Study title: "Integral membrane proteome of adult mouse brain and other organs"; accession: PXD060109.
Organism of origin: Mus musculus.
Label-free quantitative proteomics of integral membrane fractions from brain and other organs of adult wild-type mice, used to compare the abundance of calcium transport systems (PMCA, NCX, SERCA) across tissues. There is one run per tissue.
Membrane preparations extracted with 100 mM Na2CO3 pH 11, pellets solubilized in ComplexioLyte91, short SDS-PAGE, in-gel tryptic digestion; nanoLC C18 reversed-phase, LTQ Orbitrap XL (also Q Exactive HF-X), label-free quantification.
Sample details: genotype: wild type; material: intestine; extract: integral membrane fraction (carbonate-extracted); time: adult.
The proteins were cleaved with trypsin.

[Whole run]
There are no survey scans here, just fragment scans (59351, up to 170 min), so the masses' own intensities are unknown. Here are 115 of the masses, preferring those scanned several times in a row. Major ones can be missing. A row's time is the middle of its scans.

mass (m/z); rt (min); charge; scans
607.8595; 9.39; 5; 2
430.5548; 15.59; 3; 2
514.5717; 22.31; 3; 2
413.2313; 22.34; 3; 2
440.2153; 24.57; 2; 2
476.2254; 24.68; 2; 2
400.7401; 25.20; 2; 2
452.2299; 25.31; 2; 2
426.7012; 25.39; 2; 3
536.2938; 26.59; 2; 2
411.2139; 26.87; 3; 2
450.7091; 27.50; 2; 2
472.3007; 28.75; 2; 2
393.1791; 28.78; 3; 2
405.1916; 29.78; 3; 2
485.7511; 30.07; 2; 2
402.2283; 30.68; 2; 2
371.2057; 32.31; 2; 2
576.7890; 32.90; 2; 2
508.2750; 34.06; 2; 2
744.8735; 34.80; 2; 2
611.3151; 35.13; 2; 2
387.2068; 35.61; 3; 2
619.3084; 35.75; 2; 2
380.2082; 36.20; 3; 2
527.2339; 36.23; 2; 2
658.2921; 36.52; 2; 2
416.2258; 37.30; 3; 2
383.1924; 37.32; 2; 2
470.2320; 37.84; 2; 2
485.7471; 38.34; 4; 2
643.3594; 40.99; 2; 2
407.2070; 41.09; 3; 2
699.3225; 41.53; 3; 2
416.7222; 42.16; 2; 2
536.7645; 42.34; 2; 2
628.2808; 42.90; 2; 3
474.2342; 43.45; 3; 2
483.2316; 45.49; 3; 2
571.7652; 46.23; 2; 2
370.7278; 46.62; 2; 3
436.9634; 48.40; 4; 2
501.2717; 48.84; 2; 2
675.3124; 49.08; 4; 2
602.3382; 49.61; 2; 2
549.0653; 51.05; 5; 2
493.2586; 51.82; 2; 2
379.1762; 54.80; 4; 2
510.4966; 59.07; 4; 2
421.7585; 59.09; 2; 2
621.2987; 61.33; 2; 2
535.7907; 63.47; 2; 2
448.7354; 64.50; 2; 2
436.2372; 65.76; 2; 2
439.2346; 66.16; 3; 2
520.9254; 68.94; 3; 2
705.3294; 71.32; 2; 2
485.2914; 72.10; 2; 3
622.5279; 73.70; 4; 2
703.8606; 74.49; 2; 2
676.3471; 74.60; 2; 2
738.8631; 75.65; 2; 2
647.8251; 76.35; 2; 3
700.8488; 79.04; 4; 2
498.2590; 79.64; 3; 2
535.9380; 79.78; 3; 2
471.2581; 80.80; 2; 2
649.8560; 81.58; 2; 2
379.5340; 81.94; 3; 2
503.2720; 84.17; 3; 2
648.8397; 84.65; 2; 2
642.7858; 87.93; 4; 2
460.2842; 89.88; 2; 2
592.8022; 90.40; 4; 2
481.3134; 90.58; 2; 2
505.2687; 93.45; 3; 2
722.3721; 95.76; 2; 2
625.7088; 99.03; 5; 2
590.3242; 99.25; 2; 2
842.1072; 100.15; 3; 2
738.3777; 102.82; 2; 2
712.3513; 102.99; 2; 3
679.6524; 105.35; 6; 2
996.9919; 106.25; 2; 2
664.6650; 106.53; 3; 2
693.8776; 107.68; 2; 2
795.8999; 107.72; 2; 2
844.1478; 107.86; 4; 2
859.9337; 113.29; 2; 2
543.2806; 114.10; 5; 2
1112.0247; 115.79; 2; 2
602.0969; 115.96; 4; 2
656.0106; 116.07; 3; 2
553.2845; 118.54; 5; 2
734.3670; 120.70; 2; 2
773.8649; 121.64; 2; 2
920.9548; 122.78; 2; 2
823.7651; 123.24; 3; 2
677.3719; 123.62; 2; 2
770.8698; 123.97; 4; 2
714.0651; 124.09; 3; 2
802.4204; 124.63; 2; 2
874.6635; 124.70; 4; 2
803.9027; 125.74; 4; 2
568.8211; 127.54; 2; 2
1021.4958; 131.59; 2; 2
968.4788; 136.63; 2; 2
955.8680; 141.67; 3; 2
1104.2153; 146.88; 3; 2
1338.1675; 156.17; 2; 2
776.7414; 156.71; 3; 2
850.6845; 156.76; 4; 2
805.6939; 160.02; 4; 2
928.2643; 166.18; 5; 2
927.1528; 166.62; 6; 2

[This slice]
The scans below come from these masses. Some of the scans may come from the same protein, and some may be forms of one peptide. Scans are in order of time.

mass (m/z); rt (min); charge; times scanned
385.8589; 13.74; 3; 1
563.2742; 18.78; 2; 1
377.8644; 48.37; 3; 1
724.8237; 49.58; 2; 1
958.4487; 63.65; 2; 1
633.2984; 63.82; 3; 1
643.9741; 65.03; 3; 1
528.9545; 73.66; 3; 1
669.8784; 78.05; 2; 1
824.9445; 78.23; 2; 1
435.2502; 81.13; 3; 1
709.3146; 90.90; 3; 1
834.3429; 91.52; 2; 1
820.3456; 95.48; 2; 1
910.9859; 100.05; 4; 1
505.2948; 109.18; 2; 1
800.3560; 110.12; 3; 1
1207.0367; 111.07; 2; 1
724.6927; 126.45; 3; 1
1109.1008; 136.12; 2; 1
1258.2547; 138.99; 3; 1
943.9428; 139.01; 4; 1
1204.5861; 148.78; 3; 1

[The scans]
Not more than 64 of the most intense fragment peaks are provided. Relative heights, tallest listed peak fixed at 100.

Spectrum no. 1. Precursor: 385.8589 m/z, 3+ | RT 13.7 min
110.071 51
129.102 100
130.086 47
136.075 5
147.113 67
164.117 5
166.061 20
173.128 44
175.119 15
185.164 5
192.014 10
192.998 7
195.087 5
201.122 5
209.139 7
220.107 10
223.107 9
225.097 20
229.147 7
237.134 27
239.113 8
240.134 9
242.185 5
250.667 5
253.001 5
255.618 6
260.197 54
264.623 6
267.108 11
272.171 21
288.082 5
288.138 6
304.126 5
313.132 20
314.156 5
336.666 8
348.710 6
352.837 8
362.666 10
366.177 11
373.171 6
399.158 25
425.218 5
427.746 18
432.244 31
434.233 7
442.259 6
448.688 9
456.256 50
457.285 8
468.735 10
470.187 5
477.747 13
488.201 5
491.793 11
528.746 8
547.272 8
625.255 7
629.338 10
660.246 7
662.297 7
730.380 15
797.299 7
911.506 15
Top hit: VHEKDN[Deamidated]GDIK (99%)
Fragment matches: imm. H at 110.071 | y1-H2O at 129.102 | y1-NH3 at 130.086 | y1 at 147.113 | a2 at 209.139 | b2 at 237.134 | y2-H2O at 242.185 | y2 at 260.197 | DN[Deamidated]G internal at 288.082 | y9+++ at 352.837 | b6++ at 362.666 | b3 at 366.177 | EKD internal at 373.171 | y4 at 432.244 | b8++ at 448.688 | EKDN[Deamidated] internal at 488.201 | y9++ at 528.746 | y5 at 547.272 | y6 at 662.297

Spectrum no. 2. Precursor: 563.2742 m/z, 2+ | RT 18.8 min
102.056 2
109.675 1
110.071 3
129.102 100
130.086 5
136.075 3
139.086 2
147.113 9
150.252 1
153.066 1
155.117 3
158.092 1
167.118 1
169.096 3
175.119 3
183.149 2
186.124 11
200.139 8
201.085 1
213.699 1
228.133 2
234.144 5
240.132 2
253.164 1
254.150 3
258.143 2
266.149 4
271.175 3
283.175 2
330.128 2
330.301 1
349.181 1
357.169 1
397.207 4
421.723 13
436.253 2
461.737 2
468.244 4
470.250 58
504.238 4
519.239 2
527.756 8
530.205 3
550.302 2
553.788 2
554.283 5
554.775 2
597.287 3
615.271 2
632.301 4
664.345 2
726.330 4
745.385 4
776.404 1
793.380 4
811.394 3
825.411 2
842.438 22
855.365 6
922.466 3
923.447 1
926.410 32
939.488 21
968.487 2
Top hit: AKAEEEAYSK (99%)
Fragment matches: imm. E at 102.056 | y1-H2O at 129.102 | y1-NH3 at 130.086 | imm. Y at 136.075 | y1 at 147.113 | b2 at 200.139 | y2 at 234.144 | b3-H2O at 253.164 | b3-NH3 at 254.150 | b3 at 271.175 | AEE internal at 330.128 | y3 at 397.207 | y4 at 468.244 | y9-NH3++ at 519.239 | y9++ at 527.756 | y5 at 597.287 | y6 at 726.330 | y7 at 855.365 | y8 at 926.410

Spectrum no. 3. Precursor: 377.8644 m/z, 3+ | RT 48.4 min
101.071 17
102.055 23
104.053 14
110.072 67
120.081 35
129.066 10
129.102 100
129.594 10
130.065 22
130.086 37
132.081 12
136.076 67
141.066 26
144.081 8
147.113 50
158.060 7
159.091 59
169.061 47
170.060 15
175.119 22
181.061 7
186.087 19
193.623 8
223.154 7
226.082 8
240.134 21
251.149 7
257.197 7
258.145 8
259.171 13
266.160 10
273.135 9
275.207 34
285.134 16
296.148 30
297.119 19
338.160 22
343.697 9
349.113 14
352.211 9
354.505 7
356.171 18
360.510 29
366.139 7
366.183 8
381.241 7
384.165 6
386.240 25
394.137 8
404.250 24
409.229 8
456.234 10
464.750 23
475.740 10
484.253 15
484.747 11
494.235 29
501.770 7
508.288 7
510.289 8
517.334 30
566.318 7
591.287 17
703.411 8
Top hit: EGQNWLEKK (99%)
Fragment matches: imm. Q at 101.071 | a1 at 102.055 | y1-H2O at 129.102 | y2-NH3++ at 129.594 | y1-NH3 at 130.086 | y1 at 147.113 | imm. W at 159.091 | b2-H2O at 169.061 | y3-H2O++ at 193.623 | y2-H2O at 257.197 | y4++ at 259.171 | y2 at 275.207 | b3-H2O at 297.119 | y5-NH3++ at 343.697 | y5++ at 352.211 | y3-H2O at 386.240 | y3 at 404.250 | y6++ at 409.229 | y7-NH3++ at 464.750 | y8++ at 501.770 | y4 at 517.334 | y5 at 703.411

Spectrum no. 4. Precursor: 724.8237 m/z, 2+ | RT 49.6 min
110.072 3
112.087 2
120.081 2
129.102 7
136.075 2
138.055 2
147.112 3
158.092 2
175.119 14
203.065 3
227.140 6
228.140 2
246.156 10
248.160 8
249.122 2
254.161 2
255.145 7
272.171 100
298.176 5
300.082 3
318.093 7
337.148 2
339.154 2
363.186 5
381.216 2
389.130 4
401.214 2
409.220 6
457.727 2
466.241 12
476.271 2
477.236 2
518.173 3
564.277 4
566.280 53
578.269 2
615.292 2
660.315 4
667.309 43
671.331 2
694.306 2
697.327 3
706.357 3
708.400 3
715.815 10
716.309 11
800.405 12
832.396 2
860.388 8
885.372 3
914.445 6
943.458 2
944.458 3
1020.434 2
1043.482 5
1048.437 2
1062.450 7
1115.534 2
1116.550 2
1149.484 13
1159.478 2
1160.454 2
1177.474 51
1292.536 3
Top hit: DSDAENPRYEPR (99%)
Fragment matches: imm. R-NH3 at 112.087 | imm. Y at 136.075 | y1-NH3 at 158.092 | y1 at 175.119 | b2 at 203.065 | y2-H2O at 254.161 | y2-NH3 at 255.145 | y2 at 272.171 | b3-H2O at 300.082 | b3 at 318.093 | b4 at 389.130 | y3 at 401.214 | y6++ at 409.220 | y7-NH3++ at 457.727 | y7++ at 466.241 | b5 at 518.173 | y4 at 564.277 | y9++ at 566.280 | y11++ at 667.309 | parent-H2O++ at 715.815 | parent-NH3++ at 716.309 | y6-NH3 at 800.405 | b8 at 885.372 | y7-NH3 at 914.445 | a9 at 1020.434 | y8-NH3 at 1043.482 | b9 at 1048.437 | a10 at 1149.484 | b10-NH3 at 1160.454 | b10 at 1177.474

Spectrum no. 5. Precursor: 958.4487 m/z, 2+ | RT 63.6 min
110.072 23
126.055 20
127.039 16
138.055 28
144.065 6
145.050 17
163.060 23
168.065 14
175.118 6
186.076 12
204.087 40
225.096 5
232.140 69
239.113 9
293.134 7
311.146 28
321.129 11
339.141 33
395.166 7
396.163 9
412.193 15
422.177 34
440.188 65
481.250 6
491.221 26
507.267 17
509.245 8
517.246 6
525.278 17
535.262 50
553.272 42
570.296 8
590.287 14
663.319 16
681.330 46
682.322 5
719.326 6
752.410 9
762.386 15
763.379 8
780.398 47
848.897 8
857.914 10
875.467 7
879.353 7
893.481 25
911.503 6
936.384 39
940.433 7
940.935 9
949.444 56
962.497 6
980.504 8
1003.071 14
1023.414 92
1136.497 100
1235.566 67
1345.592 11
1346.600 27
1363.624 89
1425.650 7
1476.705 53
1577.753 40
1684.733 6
Top hit: GGSHTIQVISGC[Carbamidomethyl]EVGSDGR (99%)
Fragment matches: imm. H at 110.072 | y1 at 175.118 | SH internal at 225.096 | y2 at 232.140 | HT internal at 239.113 | a4 at 311.146 | b4-H2O at 321.129 | b4 at 339.141 | a5 at 412.193 | b5-H2O at 422.177 | b5 at 440.188 | y5 at 491.221 | a6 at 525.278 | b6-H2O at 535.262 | b6 at 553.272 | y6 at 590.287 | b7-H2O at 663.319 | b7 at 681.330 | y13++ at 682.322 | y7 at 719.326 | b8-H2O at 762.386 | b8-NH3 at 763.379 | b8 at 780.398 | y16-H2O++ at 848.897 | y16++ at 857.914 | b9-H2O at 875.467 | y8 at 879.353 | b9 at 893.481 | y9 at 936.384 | parent-H2O++ at 949.444 | b10-H2O at 962.497 | b10 at 980.504 | y10 at 1023.414 | y11 at 1136.497 | y12 at 1235.566 | y13-NH3 at 1346.600 | y13 at 1363.624 | y14 at 1476.705 | y15 at 1577.753

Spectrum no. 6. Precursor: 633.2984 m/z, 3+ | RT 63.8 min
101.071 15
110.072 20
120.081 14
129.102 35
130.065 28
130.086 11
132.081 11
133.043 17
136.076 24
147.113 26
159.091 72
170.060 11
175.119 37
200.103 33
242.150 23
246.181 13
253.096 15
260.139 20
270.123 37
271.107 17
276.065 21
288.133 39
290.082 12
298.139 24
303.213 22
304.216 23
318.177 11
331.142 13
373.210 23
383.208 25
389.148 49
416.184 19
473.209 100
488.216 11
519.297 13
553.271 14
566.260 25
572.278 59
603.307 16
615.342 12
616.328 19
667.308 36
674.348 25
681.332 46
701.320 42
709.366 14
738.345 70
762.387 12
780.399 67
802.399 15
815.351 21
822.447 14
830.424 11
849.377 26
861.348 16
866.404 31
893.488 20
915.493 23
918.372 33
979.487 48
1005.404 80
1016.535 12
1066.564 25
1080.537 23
Relative to scan 5, the neutral mass is about 18.01 Da lighter. The peaks in common include scan 5's b6, b7, b8, b9 and y1. Moved by the same mass: scan 5's y5 to 473.209, y6 to 572.278, y7 to 701.320, y8 to 861.348, y9 to 918.372.
Top hit: GGSHTIQVISGC[Carbamidomethyl]EVGSD[Dehydrated]GR (60%); or GGSHTIQVISGC[Carbamidomethyl]EVGS[Dehydrated]DGR (25%)
The fragments leave the site open.
Fragment matches for the leading candidate: imm. Q at 101.071 | imm. H at 110.072 | imm. C(cam) at 133.043 | y1 at 175.119 | C[Carbamidomethyl]EV internal at 389.148 | y4 at 416.184 | y5 at 473.209 | b6 at 553.271 | y6 at 572.278 | b7 at 681.332 | y7 at 701.320 | b8-H2O at 762.387 | b8 at 780.399 | y8 at 861.348 | b9 at 893.488 | y9 at 918.372 | y10 at 1005.404

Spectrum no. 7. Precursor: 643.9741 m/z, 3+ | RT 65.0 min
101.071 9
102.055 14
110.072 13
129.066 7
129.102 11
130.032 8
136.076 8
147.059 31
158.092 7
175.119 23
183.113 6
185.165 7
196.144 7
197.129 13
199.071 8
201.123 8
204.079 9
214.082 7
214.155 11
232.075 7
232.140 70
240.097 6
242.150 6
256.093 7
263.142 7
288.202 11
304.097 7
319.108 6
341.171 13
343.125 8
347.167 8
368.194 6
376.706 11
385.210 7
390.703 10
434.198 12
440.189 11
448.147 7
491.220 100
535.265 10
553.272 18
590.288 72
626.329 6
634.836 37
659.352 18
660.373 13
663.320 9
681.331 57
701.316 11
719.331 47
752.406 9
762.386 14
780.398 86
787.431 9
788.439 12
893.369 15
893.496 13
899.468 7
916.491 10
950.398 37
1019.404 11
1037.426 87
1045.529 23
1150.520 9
Against scan 5, the neutral mass is about 14.02 Da heavier. Recurring here: scan 5's b6, b7, b8, y1, y2, y5, y6 and y7. Shifted by that mass: scan 5's y8 to 893.369, y9 to 950.398, y10 to 1037.426, y11 to 1150.520.
Top hit: GGSHTIQVISGC[Propionamide]EVGSDGR (90%)
Fragment matches: imm. Q at 101.071 | imm. E at 102.055 | imm. H at 110.072 | y1-NH3 at 158.092 | y1 at 175.119 | IS-H2O internal at 183.113 | IS internal at 201.123 | GC[Propionamide]-CO internal at 204.079 | IQ-CO internal at 214.155 | GC[Propionamide] internal at 232.075 | y2 at 232.140 | IQ internal at 242.150 | C[Propionamide]E internal at 304.097 | SGC[Propionamide] internal at 319.108 | b7++ at 341.171 | y3 at 347.167 | b8++ at 390.703 | y4 at 434.198 | b5 at 440.189 | SGC[Propionamide]E internal at 448.147 | y5 at 491.220 | b6-H2O at 535.265 | b6 at 553.272 | y6 at 590.288 | b7-H2O at 663.320 | b7 at 681.331 | y7-H2O at 701.316 | y7 at 719.331 | a8 at 752.406 | b8-H2O at 762.386 | b8 at 780.398 | y8 at 893.369 | y9 at 950.398 | y10 at 1037.426 | y11 at 1150.520

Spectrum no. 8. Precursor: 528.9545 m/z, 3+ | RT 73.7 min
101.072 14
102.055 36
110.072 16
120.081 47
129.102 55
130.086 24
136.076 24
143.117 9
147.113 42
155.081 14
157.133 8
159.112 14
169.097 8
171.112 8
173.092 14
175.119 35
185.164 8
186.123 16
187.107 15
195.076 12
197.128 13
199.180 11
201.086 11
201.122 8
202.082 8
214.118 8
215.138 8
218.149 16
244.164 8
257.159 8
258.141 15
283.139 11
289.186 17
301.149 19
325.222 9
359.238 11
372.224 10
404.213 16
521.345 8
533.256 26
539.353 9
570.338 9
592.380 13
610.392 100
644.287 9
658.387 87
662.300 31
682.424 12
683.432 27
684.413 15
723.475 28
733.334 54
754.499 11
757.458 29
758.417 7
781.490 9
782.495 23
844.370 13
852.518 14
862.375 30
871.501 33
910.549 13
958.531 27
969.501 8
Top hit: KPVLTAIEAEEDAAK (99%)
Fragment matches: imm. E at 102.055 | y1-H2O at 129.102 | y1-NH3 at 130.086 | y1 at 147.113 | y2-NH3 at 201.122 | y2 at 218.149 | y3 at 289.186 | b3 at 325.222 | y4 at 404.213 | b5-H2O at 521.345 | y5 at 533.256 | b5 at 539.353 | b6-H2O at 592.380 | b6 at 610.392 | y6-H2O at 644.287 | y6 at 662.300 | b7 at 723.475 | y7 at 733.334 | y8-H2O at 844.370 | b8 at 852.518 | y8 at 862.375

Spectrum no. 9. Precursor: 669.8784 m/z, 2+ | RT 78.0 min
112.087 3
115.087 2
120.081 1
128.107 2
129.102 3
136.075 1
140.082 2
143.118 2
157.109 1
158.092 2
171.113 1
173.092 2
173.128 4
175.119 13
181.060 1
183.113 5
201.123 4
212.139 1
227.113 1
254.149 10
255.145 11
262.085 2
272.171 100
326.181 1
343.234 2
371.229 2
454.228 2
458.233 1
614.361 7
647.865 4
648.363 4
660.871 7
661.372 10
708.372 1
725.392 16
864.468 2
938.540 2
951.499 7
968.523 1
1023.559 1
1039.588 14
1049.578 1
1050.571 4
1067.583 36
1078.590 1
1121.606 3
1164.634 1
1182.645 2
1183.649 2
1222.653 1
Top hit: VTAVSRPGLGEPR (99%)
Fragment matches: imm. R-NH3 at 112.087 | AV-CO internal at 143.118 | y1-H2O at 157.109 | y1-NH3 at 158.092 | AV internal at 171.113 | TA internal at 173.092 | a2 at 173.128 | y1 at 175.119 | b2-H2O at 183.113 | b2 at 201.123 | b3-H2O at 254.149 | y2-NH3 at 255.145 | y2 at 272.171 | a4 at 343.234 | b4 at 371.229 | PGLGE internal at 454.228 | y4 at 458.233 | b6 at 614.361 | parent-H2O++ at 660.871 | parent-H2O++ iso1 at 661.372 | y7-NH3 at 708.372 | y7 at 725.392 | y8-NH3 at 864.468 | b10 at 938.540 | y9-NH3 at 951.499 | y9 at 968.523 | a11 at 1039.588 | b11-H2O at 1049.578 | b11 at 1067.583 | y11-NH3 at 1121.606 | b12 at 1164.634 | y12-NH3 at 1222.653

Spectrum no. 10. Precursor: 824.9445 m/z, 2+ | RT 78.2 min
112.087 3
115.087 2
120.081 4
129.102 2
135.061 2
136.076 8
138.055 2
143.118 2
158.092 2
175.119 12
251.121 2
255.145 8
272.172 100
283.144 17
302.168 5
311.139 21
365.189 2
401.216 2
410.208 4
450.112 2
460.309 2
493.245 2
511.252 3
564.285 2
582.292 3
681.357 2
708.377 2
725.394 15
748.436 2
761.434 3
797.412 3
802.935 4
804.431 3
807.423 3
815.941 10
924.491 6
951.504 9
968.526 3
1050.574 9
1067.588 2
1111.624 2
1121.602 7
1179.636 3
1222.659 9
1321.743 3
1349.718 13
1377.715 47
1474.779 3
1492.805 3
Relative to scan 9, this peptide measures about 310.13 Da heavier. Recurring here: that scan's y1, y2, y7 and y9. Moved by the same mass: that scan's b2 to 511.252 (b4 here), b4 to 681.357 (b6 here), b6 to 924.491 (b8 here), b11 to 1377.715 (b13 here), b12 to 1474.779 (b14 here).
Top hit: YFVTAVSRPGLGEPR (99%)
Fragment matches: imm. R-NH3 at 112.087 | imm. F at 120.081 | imm. Y at 136.076 | y1-NH3 at 158.092 | y1 at 175.119 | y2-NH3 at 255.145 | y2 at 272.172 | a2 at 283.144 | b2 at 311.139 | y3 at 401.216 | b3 at 410.208 | b4-H2O at 493.245 | b4 at 511.252 | b5-H2O at 564.285 | b5 at 582.292 | b6 at 681.357 | y7 at 725.394 | parent-H2O++ at 815.941 | b8 at 924.491 | y9-NH3 at 951.504 | y9 at 968.526 | y10-NH3 at 1050.574 | y10 at 1067.588 | y11-NH3 at 1121.602 | y12-NH3 at 1222.659 | a13 at 1349.718 | b13 at 1377.715 | b14 at 1474.779

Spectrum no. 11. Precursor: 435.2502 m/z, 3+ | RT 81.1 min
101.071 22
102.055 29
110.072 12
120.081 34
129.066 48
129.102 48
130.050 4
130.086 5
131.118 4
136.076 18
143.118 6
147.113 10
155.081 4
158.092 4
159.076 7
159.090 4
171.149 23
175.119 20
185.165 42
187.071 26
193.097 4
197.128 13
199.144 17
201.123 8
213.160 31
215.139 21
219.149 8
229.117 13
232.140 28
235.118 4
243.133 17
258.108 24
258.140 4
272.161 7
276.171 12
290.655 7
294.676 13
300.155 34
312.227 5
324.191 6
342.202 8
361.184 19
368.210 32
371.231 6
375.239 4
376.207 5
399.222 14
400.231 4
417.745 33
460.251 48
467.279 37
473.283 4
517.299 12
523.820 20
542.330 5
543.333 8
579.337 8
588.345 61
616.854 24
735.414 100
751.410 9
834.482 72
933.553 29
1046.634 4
Top hit: AGEIVVFKVEGR (99%)
Fragment matches: a2 at 101.071 | imm. E at 102.055 | imm. F at 120.081 | b2 at 129.066 | y1-NH3 at 158.092 | GE-CO internal at 159.076 | VV-CO internal at 171.149 | y1 at 175.119 | IV-CO internal at 185.165 | GE internal at 187.071 | VV internal at 199.144 | VE-CO internal at 201.123 | IV internal at 213.160 | EI-CO internal at 215.139 | VE internal at 229.117 | y2 at 232.140 | EI internal at 243.133 | b3 at 258.108 | FK internal at 276.171 | y5++ at 294.676 | GEI internal at 300.155 | IVV internal at 312.227 | EIV-H2O internal at 324.191 | EIV internal at 342.202 | y3 at 361.184 | y6++ at 368.210 | VFK internal at 375.239 | GEIV internal at 399.222 | y7++ at 417.745 | y4 at 460.251 | y8++ at 467.279 | y9++ at 523.820 | y10-H2O++ at 579.337 | y5 at 588.345 | y11++ at 616.854 | y6 at 735.414 | y7 at 834.482 | y8 at 933.553 | y9 at 1046.634

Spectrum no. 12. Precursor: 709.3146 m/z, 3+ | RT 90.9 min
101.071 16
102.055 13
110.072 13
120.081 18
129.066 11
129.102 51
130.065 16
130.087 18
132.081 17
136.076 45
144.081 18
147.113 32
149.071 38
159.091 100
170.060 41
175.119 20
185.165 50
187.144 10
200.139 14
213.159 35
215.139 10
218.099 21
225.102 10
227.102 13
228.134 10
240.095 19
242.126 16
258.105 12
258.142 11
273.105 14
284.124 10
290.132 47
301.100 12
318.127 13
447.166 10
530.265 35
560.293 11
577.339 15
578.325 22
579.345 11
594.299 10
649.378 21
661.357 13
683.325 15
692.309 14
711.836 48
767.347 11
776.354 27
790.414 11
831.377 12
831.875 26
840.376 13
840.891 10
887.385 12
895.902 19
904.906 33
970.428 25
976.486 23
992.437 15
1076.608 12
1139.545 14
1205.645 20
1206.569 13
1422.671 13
Top hit: WMEQEGPEYWERETQK (99%)
Fragment matches: imm. Q at 101.071 | imm. E at 102.055 | y1-H2O at 129.102 | y1-NH3 at 130.087 | imm. Y at 136.076 | y1 at 147.113 | imm. W at 159.091 | PE internal at 227.102 | y2-NH3 at 258.142 | EGP internal at 284.124 | a2 at 290.132 | b2 at 318.127 | b3 at 447.166 | y5 at 661.357 | y10++ at 683.325 | y11++ at 711.836 | y12-H2O++ at 767.347 | y12++ at 776.354 | y6 at 790.414 | y13-H2O++ at 831.377 | y13-NH3++ at 831.875 | y13++ at 840.376 | y14-H2O++ at 895.902 | y14++ at 904.906 | y15++ at 970.428 | y7 at 976.486 | y8 at 1139.545 | y11 at 1422.671

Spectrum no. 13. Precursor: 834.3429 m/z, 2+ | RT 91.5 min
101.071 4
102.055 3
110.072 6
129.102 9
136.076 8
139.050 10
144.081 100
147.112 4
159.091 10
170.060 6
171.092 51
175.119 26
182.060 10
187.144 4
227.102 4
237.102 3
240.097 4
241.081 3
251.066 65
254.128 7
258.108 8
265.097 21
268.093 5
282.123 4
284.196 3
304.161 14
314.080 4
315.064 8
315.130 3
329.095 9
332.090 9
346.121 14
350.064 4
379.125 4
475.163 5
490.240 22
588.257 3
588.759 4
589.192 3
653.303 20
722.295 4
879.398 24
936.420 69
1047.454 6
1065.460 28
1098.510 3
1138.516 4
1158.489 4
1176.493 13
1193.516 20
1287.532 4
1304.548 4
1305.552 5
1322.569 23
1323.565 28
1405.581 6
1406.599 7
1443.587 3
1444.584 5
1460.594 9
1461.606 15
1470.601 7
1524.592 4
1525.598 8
Top hit: [Formyl]-WMEQEGPEYWER (65%); or none of these (35%)
Fragment matches: imm. Q at 101.071 | imm. E at 102.055 | imm. Y at 136.076 | imm. W at 159.091 | y1 at 175.119 | y2 at 304.161 | QEG internal at 315.130 | b2 at 346.121 | b3 at 475.163 | y3 at 490.240 | y9-H2O++ at 588.257 | y9-H2O++ iso1 at 588.759 | y4 at 653.303 | y6 at 879.398 | y7 at 936.420 | y8-H2O at 1047.454 | y8 at 1065.460 | y9-NH3 at 1176.493 | y9 at 1193.516 | y10-H2O at 1304.548 | y10-H2O iso1 at 1305.552 | y10 at 1322.569 | y10 iso1 at 1323.565

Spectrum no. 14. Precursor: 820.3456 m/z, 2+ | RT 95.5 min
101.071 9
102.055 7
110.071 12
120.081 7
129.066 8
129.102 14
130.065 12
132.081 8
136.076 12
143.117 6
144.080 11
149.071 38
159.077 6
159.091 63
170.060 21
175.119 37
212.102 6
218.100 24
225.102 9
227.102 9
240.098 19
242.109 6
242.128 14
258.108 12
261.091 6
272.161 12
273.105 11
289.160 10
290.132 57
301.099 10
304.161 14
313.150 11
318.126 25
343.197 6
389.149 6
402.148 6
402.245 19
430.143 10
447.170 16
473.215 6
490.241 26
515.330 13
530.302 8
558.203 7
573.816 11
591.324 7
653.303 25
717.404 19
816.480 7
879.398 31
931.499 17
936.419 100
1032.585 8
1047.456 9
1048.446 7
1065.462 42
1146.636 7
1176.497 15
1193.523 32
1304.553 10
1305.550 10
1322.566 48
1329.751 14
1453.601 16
Compared with scan 12, this peptide measures about 486.25 Da lighter. Recurring here: scan 12's b2 and b3. Moved by the same mass: that scan's y6 to 304.161 (y2 here), y7 to 490.241 (y3 here), y8 to 653.303 (y4 here), y11 to 936.419 (y7 here).
Top hit: WMEQEGPEYWER (99%)
Fragment matches: imm. Q at 101.071 | imm. E at 102.055 | imm. Y at 136.076 | imm. W at 159.091 | y1 at 175.119 | PE internal at 227.102 | EQ-H2O internal at 240.098 | EQ internal at 258.108 | ME internal at 261.091 | a2 at 290.132 | y2 at 304.161 | b2 at 318.126 | MEQ internal at 389.149 | b3 at 447.170 | y3-NH3 at 473.215 | y3 at 490.241 | b4-NH3 at 558.203 | y4 at 653.303 | y6 at 879.398 | y7 at 936.419 | y8-H2O at 1047.456 | y8 at 1065.462 | y9-NH3 at 1176.497 | y9 at 1193.523 | y10-H2O at 1304.553 | y10-H2O iso1 at 1305.550 | y10 at 1322.566 | y11 at 1453.601

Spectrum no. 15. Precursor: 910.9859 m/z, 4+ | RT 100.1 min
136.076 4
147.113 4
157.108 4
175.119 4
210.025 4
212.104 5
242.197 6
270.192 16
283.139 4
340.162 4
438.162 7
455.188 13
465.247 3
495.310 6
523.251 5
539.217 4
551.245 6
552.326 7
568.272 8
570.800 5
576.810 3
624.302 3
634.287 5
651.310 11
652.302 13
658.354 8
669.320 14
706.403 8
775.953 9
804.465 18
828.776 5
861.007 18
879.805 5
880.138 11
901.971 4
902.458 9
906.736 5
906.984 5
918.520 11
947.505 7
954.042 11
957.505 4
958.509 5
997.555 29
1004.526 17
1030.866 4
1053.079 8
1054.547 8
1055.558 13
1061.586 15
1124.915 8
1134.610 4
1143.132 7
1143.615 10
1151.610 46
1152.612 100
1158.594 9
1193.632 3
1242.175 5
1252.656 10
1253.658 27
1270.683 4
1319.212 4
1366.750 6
Top hit: RIPGAGPGPGSGPGPTYQSADLGPTLLTRPGQPTLTR (99%)
Fragment matches: imm. Y at 136.076 | y1-H2O at 157.108 | y1 at 175.119 | GPG internal at 212.104 | a2 at 242.197 | b2 at 270.192 | PGQ internal at 283.139 | b11-H2O++ at 465.247 | b5 at 495.310 | b6 at 552.326 | b14-H2O++ at 570.800 | b8 at 706.403 | y14++ at 775.953 | y15++ at 804.465 | y16++ at 861.007 | y25+++ at 879.805 | y25+++ iso1 at 880.138 | parent-NH3++++ at 906.736 | parent-NH3++++ iso1 at 906.984 | y17++ at 918.520 | b11 at 947.505 | y18++ at 954.042 | y19++ at 997.555 | b12 at 1004.526 | y20-NH3++ at 1053.079 | y20++ at 1061.586 | y21-NH3++ at 1134.610 | y21++ at 1143.132 | b14 at 1158.594 | y22++ at 1193.632 | y23++ at 1242.175 | y24++ at 1270.683 | y25++ at 1319.212
Another precursor seems to contribute: DGPNALTPPPTTPEWVK (2+), giving y1 at 147.113 | b5 at 455.188 | b6 at 568.272 | y5 at 658.354 | b7 at 669.320 | y8 at 957.505 | y10 at 1151.610 | y11 at 1252.656

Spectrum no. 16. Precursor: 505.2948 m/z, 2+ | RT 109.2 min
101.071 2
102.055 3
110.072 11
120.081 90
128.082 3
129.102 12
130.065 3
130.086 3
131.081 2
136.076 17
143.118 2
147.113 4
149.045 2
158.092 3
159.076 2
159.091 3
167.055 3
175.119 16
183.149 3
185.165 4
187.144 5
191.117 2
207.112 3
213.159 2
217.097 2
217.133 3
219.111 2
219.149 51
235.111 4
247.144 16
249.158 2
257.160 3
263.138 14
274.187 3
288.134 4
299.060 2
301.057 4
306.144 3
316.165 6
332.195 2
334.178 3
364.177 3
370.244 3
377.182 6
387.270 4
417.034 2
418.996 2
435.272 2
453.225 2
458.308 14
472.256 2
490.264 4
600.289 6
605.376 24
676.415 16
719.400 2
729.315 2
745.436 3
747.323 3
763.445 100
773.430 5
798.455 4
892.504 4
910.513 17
Top hit: VFSAFALVR (99%)
Fragment matches: imm. F at 120.081 | SA-CO internal at 131.081 | y1-NH3 at 158.092 | SA internal at 159.076 | y1 at 175.119 | LV-CO internal at 185.165 | AF-CO internal at 191.117 | LV internal at 213.159 | AF internal at 219.111 | a2 at 219.149 | b2 at 247.144 | y2-NH3 at 257.160 | y2 at 274.187 | FSA-H2O internal at 288.134 | FSA internal at 306.144 | b3-H2O at 316.165 | FAL internal at 332.195 | b3 at 334.178 | y3-NH3 at 370.244 | SAFA internal at 377.182 | y3 at 387.270 | y4 at 458.308 | y5 at 605.376 | y6 at 676.415 | y7-H2O at 745.436 | y7 at 763.445 | y8-H2O at 892.504 | y8 at 910.513

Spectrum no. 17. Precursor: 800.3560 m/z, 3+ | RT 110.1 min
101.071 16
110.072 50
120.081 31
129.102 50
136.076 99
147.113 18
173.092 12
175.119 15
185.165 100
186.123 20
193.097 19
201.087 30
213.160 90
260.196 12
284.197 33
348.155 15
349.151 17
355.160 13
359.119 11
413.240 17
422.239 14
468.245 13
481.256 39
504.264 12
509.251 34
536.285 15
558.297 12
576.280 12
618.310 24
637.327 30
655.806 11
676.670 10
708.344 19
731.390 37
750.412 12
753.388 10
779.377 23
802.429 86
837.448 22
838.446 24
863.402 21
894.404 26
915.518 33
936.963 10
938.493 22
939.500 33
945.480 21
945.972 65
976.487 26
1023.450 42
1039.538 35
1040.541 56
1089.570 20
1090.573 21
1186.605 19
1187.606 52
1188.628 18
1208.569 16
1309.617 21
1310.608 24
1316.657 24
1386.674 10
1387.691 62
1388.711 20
Top hit: GYQQYAYDGC[Carbamidomethyl]DYIALNEDLK (90%)
Fragment matches: imm. Q at 101.071 | y1-H2O at 129.102 | imm. Y at 136.076 | y1 at 147.113 | a2 at 193.097 | y2 at 260.196 | b3 at 349.151 | y4 at 504.264 | y5 at 618.310 | y6 at 731.390 | y7 at 802.429 | y8 at 915.518

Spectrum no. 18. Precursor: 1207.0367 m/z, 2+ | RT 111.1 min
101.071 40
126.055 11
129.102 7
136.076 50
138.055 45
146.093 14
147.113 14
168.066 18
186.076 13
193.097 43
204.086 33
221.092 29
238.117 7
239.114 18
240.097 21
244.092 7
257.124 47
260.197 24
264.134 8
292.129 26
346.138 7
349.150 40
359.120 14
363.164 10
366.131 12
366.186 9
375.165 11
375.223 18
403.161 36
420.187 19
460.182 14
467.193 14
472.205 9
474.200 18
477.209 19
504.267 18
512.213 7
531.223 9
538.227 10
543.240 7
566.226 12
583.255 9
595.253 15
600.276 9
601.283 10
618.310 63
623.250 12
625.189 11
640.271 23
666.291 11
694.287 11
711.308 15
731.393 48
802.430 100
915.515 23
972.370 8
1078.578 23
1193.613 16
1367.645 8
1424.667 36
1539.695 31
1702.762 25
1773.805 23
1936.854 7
Against scan 17, the neutral mass is about 14.01 Da heavier. Shared peaks include that scan's b3, y1, y2, y4, y5, y6, y7 and y8.
Top hit: GYQQYAYDGC[Propionamide]DYIALNEDLK (90%)
Fragment matches: imm. Q at 101.071 | y1-H2O at 129.102 | imm. Y at 136.076 | y1 at 147.113 | a2 at 193.097 | b2 at 221.092 | NE internal at 244.092 | QQ internal at 257.124 | y2 at 260.197 | YQ-CO internal at 264.134 | YQ internal at 292.129 | b3 at 349.150 | NED internal at 359.120 | QYA internal at 363.164 | y3 at 375.223 | YQQ internal at 420.187 | b4-NH3 at 460.182 | LNED internal at 472.205 | b4 at 477.209 | y4 at 504.267 | C[Propionamide]DYI internal at 566.226 | y5-NH3 at 601.283 | y5 at 618.310 | b5-NH3 at 623.250 | b5 at 640.271 | b6-NH3 at 694.287 | b6 at 711.308 | y6 at 731.393 | y7 at 802.430 | y8 at 915.515 | b8-NH3 at 972.370 | y9 at 1078.578 | y10 at 1193.613 | y11 at 1367.645 | y12 at 1424.667 | y13 at 1539.695 | y14 at 1702.762 | y15 at 1773.805 | y16 at 1936.854

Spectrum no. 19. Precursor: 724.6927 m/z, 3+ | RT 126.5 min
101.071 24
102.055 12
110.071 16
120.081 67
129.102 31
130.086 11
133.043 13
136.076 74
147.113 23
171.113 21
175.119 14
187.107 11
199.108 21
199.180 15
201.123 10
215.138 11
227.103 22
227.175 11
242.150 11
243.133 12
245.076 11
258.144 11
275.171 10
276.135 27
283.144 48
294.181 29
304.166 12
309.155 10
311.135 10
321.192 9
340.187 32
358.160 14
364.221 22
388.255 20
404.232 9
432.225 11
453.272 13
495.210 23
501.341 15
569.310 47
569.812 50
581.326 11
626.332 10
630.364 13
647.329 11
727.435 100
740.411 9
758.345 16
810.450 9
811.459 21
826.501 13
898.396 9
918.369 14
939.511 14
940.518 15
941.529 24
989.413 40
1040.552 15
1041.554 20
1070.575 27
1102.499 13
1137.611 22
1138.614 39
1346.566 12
Top hit: YDHTLQC[Carbamidomethyl]AIEDVPEILQK (99%)
Fragment matches: imm. Q at 101.071 | imm. E at 102.055 | imm. H at 110.071 | y1-H2O at 129.102 | y1-NH3 at 130.086 | imm. C(cam) at 133.043 | imm. Y at 136.076 | y1 at 147.113 | y2-NH3 at 258.144 | y2 at 275.171 | PEI internal at 340.187 | IED internal at 358.160 | y6++ at 364.221 | y3 at 388.255 | PEIL internal at 453.272 | b8++ at 495.210 | y4 at 501.341 | PEILQ internal at 581.326 | y6 at 727.435 | b6 at 758.345 | y7 at 826.501 | b7 at 918.369 | y8 at 941.529 | b8 at 989.413 | y9 at 1070.575 | b9 at 1102.499 | b11 at 1346.566

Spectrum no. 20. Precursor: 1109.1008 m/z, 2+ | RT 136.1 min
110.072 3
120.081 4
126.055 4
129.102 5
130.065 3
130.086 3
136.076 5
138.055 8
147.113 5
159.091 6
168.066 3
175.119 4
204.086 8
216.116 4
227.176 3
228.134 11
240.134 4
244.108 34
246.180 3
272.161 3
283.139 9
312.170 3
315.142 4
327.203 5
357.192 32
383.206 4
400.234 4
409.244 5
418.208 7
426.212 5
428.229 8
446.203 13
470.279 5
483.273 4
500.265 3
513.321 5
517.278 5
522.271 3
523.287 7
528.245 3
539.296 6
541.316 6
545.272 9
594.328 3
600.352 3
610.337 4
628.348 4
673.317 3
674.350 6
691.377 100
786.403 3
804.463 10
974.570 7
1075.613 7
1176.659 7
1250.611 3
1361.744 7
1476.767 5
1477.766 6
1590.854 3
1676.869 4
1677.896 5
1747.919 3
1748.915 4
Top hit: GWLLASLDGQTTGLIPANYVK (99%)
Fragment matches: y1-H2O at 129.102 | y1-NH3 at 130.086 | imm. Y at 136.076 | y1 at 147.113 | imm. W at 159.091 | a2 at 216.116 | LL internal at 227.176 | b2 at 244.108 | y2 at 246.180 | LAS internal at 272.161 | PAN internal at 283.139 | b3 at 357.192 | y3 at 409.244 | PANY internal at 446.203 | b4 at 470.279 | a5 at 513.321 | y4 at 523.287 | b5 at 541.316 | PANYV internal at 545.272 | y5 at 594.328 | a6 at 600.352 | b6-H2O at 610.337 | b6 at 628.348 | y6-NH3 at 674.350 | y6 at 691.377 | y7 at 804.463 | y9 at 974.570 | y10 at 1075.613 | y11 at 1176.659 | y13 at 1361.744 | y14 at 1476.767 | y14 iso1 at 1477.766 | y16 at 1676.869 | b17-NH3 at 1677.896 | y17 at 1747.919 | y17 iso1 at 1748.915

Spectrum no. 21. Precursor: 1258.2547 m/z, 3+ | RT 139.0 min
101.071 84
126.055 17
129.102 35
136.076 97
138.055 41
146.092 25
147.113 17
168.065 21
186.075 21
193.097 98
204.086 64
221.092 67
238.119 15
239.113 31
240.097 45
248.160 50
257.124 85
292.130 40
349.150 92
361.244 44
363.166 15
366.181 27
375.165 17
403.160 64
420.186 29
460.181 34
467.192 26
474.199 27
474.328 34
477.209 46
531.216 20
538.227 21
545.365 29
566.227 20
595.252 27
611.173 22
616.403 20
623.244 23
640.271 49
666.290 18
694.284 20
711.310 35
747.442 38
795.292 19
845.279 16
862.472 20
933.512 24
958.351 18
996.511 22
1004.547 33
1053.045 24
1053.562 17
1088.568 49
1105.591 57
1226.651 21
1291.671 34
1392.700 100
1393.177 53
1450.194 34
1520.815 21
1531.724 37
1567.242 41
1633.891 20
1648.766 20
Relative to scan 17, this peptide measures about 1373.70 Da heavier. The peaks in common include scan 17's b3 and y1. Moved by the same mass: scan 17's y2 to 1633.891 (y15 here).
Top hit: GYQQYAYDGC[Carbamidomethyl]DYIALNEDLKTWTAADMAALITK (99%)
Fragment matches: imm. Q at 101.071 | y1-H2O at 129.102 | imm. Y at 136.076 | y1 at 147.113 | a2 at 193.097 | b2 at 221.092 | y2 at 248.160 | QQ internal at 257.124 | YQ internal at 292.130 | b3 at 349.150 | y3 at 361.244 | QYA internal at 363.166 | YQQ internal at 420.186 | b4-NH3 at 460.181 | y4 at 474.328 | b4 at 477.209 | y5 at 545.365 | y6 at 616.403 | b5-NH3 at 623.244 | b5 at 640.271 | b6-NH3 at 694.284 | b6 at 711.310 | y7 at 747.442 | y8 at 862.472 | y9 at 933.512 | y18++ at 996.511 | y10 at 1004.547 | y19++ at 1053.045 | y20++ at 1088.568 | y11 at 1105.591 | y22++ at 1226.651 | y12 at 1291.671 | y26++ at 1450.194 | y14 at 1520.815 | y27++ at 1531.724 | y28++ at 1567.242 | y15 at 1633.891 | y29++ at 1648.766

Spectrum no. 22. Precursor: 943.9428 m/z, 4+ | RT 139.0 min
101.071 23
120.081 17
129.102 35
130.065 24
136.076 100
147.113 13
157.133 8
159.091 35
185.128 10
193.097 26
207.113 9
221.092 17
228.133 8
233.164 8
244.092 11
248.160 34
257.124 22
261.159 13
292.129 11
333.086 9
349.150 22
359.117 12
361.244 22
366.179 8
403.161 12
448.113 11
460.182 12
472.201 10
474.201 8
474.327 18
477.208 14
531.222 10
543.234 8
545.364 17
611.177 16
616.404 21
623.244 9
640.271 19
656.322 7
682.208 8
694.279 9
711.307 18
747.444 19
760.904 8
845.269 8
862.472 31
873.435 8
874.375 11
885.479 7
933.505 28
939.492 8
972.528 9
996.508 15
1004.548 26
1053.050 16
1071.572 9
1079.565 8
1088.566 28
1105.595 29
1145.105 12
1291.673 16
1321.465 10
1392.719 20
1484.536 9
The same neutral mass as scan 21, at another charge and at about the same time. Shared peaks include that scan's y8, y9, y10, y11, y12, y18++, y19++ and y20++.
Top hit: GYQQYAYDGC[Carbamidomethyl]DYIALNEDLKTWTAADMAALITK (99%)
Fragment matches: imm. Q at 101.071 | y1-H2O at 129.102 | imm. Y at 136.076 | y1 at 147.113 | IA-CO internal at 157.133 | imm. W at 159.091 | IA internal at 185.128 | a2 at 193.097 | b2 at 221.092 | LN internal at 228.133 | NE internal at 244.092 | y2 at 248.160 | QQ internal at 257.124 | YQ internal at 292.129 | DGC[Carbamidomethyl] internal at 333.086 | b3 at 349.150 | NED internal at 359.117 | y3 at 361.244 | DGC[Carbamidomethyl]D internal at 448.113 | b4-NH3 at 460.182 | LNED internal at 472.201 | y4 at 474.327 | b4 at 477.208 | y5 at 545.364 | y6 at 616.404 | b5-NH3 at 623.244 | b5 at 640.271 | b6-NH3 at 694.279 | b6 at 711.307 | y7 at 747.444 | y14++ at 760.904 | y8 at 862.472 | b7 at 874.375 | y9 at 933.505 | y17++ at 939.492 | y18++ at 996.508 | y10 at 1004.548 | y19++ at 1053.050 | y20-H2O++ at 1079.565 | y20++ at 1088.566 | y11 at 1105.595 | y21++ at 1145.105 | y12 at 1291.673 | b11 at 1321.465 | y13 at 1392.719 | b12 at 1484.536

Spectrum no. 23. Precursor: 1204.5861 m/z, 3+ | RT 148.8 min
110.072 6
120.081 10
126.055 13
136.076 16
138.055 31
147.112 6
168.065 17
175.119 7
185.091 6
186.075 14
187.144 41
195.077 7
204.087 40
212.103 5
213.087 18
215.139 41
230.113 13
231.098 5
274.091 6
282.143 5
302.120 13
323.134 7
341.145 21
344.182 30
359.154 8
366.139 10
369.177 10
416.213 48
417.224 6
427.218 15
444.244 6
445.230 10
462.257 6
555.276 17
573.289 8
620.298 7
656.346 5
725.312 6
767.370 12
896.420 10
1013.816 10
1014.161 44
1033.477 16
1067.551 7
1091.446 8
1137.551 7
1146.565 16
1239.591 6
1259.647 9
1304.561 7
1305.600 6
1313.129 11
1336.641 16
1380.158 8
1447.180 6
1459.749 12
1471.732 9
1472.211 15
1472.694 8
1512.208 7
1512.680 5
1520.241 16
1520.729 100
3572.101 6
Top hit: TLETQPPSSPFAC[Carbamidomethyl]MDLTYISLLLHEFGFPGDK (90%)
Fragment matches: imm. H at 110.072 | imm. F at 120.081 | imm. Y at 136.076 | y1 at 147.112 | a2 at 187.144 | b2 at 215.139 | y5++ at 282.143 | ETQ-H2O internal at 341.145 | b3 at 344.182 | ETQ internal at 359.154 | PPSS internal at 369.177 | y4 at 416.213 | b4-H2O at 427.218 | b4 at 445.230 | b5-H2O at 555.276 | b5 at 573.289 | y6 at 620.298 | y7 at 767.370 | y8 at 896.420 | y9 at 1033.477 | y10 at 1146.565 | b12-NH3 at 1239.591 | y11 at 1259.647 | y13 at 1459.749 | y26++ at 1471.732 | y27++ at 1520.241

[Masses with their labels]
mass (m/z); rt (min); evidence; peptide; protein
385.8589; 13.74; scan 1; VHEKDN[Deamidated]GDIK; Sec11c
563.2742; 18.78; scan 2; AKAEEEAYSK; Irag1
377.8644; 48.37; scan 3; EGQNWLEKK; Sec11c
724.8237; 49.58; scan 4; DSDAENPRYEPR; H2-K1 (or a close relative)
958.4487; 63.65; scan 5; GGSHTIQVISGC[Carbamidomethyl]EVGSDGR; H2-K1
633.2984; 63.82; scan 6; GGSHTIQVISGC[Carbamidomethyl]EVGSD[Dehydrated]GR (site uncertain); H2-K1
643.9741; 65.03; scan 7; GGSHTIQVISGC[Propionamide]EVGSDGR; H2-K1
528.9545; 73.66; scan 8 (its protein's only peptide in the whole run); KPVLTAIEAEEDAAK; Sel1l (rests on one peptide)
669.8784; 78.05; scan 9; VTAVSRPGLGEPR; H2-K1
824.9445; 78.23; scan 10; YFVTAVSRPGLGEPR; H2-K1
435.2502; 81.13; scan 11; AGEIVVFKVEGR; Sec11c
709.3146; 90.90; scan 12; WMEQEGPEYWERETQK; H2-K1 (or a close relative)
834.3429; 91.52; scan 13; [Formyl]-WMEQEGPEYWER (uncertain); H2-K1 (or a close relative), if the peptide is right
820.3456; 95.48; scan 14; WMEQEGPEYWER; H2-K1 (or a close relative)
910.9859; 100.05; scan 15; RIPGAGPGPGSGPGPTYQSADLGPTLLTRPGQPTLTR; Pex13
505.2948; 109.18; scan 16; VFSAFALVR; Pex13
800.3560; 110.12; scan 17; GYQQYAYDGC[Carbamidomethyl]DYIALNEDLK; H2-K1
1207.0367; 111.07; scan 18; GYQQYAYDGC[Propionamide]DYIALNEDLK; H2-K1
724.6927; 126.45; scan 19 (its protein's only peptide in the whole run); YDHTLQC[Carbamidomethyl]AIEDVPEILQK; Ceacam18 (rests on one peptide)
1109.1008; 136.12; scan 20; GWLLASLDGQTTGLIPANYVK; Pex13
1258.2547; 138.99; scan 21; GYQQYAYDGC[Carbamidomethyl]DYIALNEDLKTWTAADMAALITK; H2-K1
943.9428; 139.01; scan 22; GYQQYAYDGC[Carbamidomethyl]DYIALNEDLKTWTAADMAALITK; H2-K1
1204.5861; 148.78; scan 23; TLETQPPSSPFAC[Carbamidomethyl]MDLTYISLLLHEFGFPGDK; Entpd6

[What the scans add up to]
- Scans 1, 3 and 11: 3 peptides of Signal peptidase complex catalytic subunit SEC11C (Sec11c, Q9D8V7). These scans cover residues 91-102, 113-122 and 140-148 of its 192 residues.
- Scans 4, 5, 6, 7, 9, 10, 12, 14, 17, 18, 21 and 22: 8 peptides of H-2 class I histocompatibility antigen, K-B alpha chain (H2-K1, P01901). These scans cover residues 28-42, 58-69, 72-87, 111-129 and 133-165 of its 369 residues. 3 of the peptides could also come from a close relative. Scan 13 may belong here too.
- Scans 15, 16 and 20: 3 peptides of Peroxisomal membrane protein PEX13 (Pex13, Q9D0K1). These scans cover residues 16-52, 180-188 and 314-334 of its 405 residues.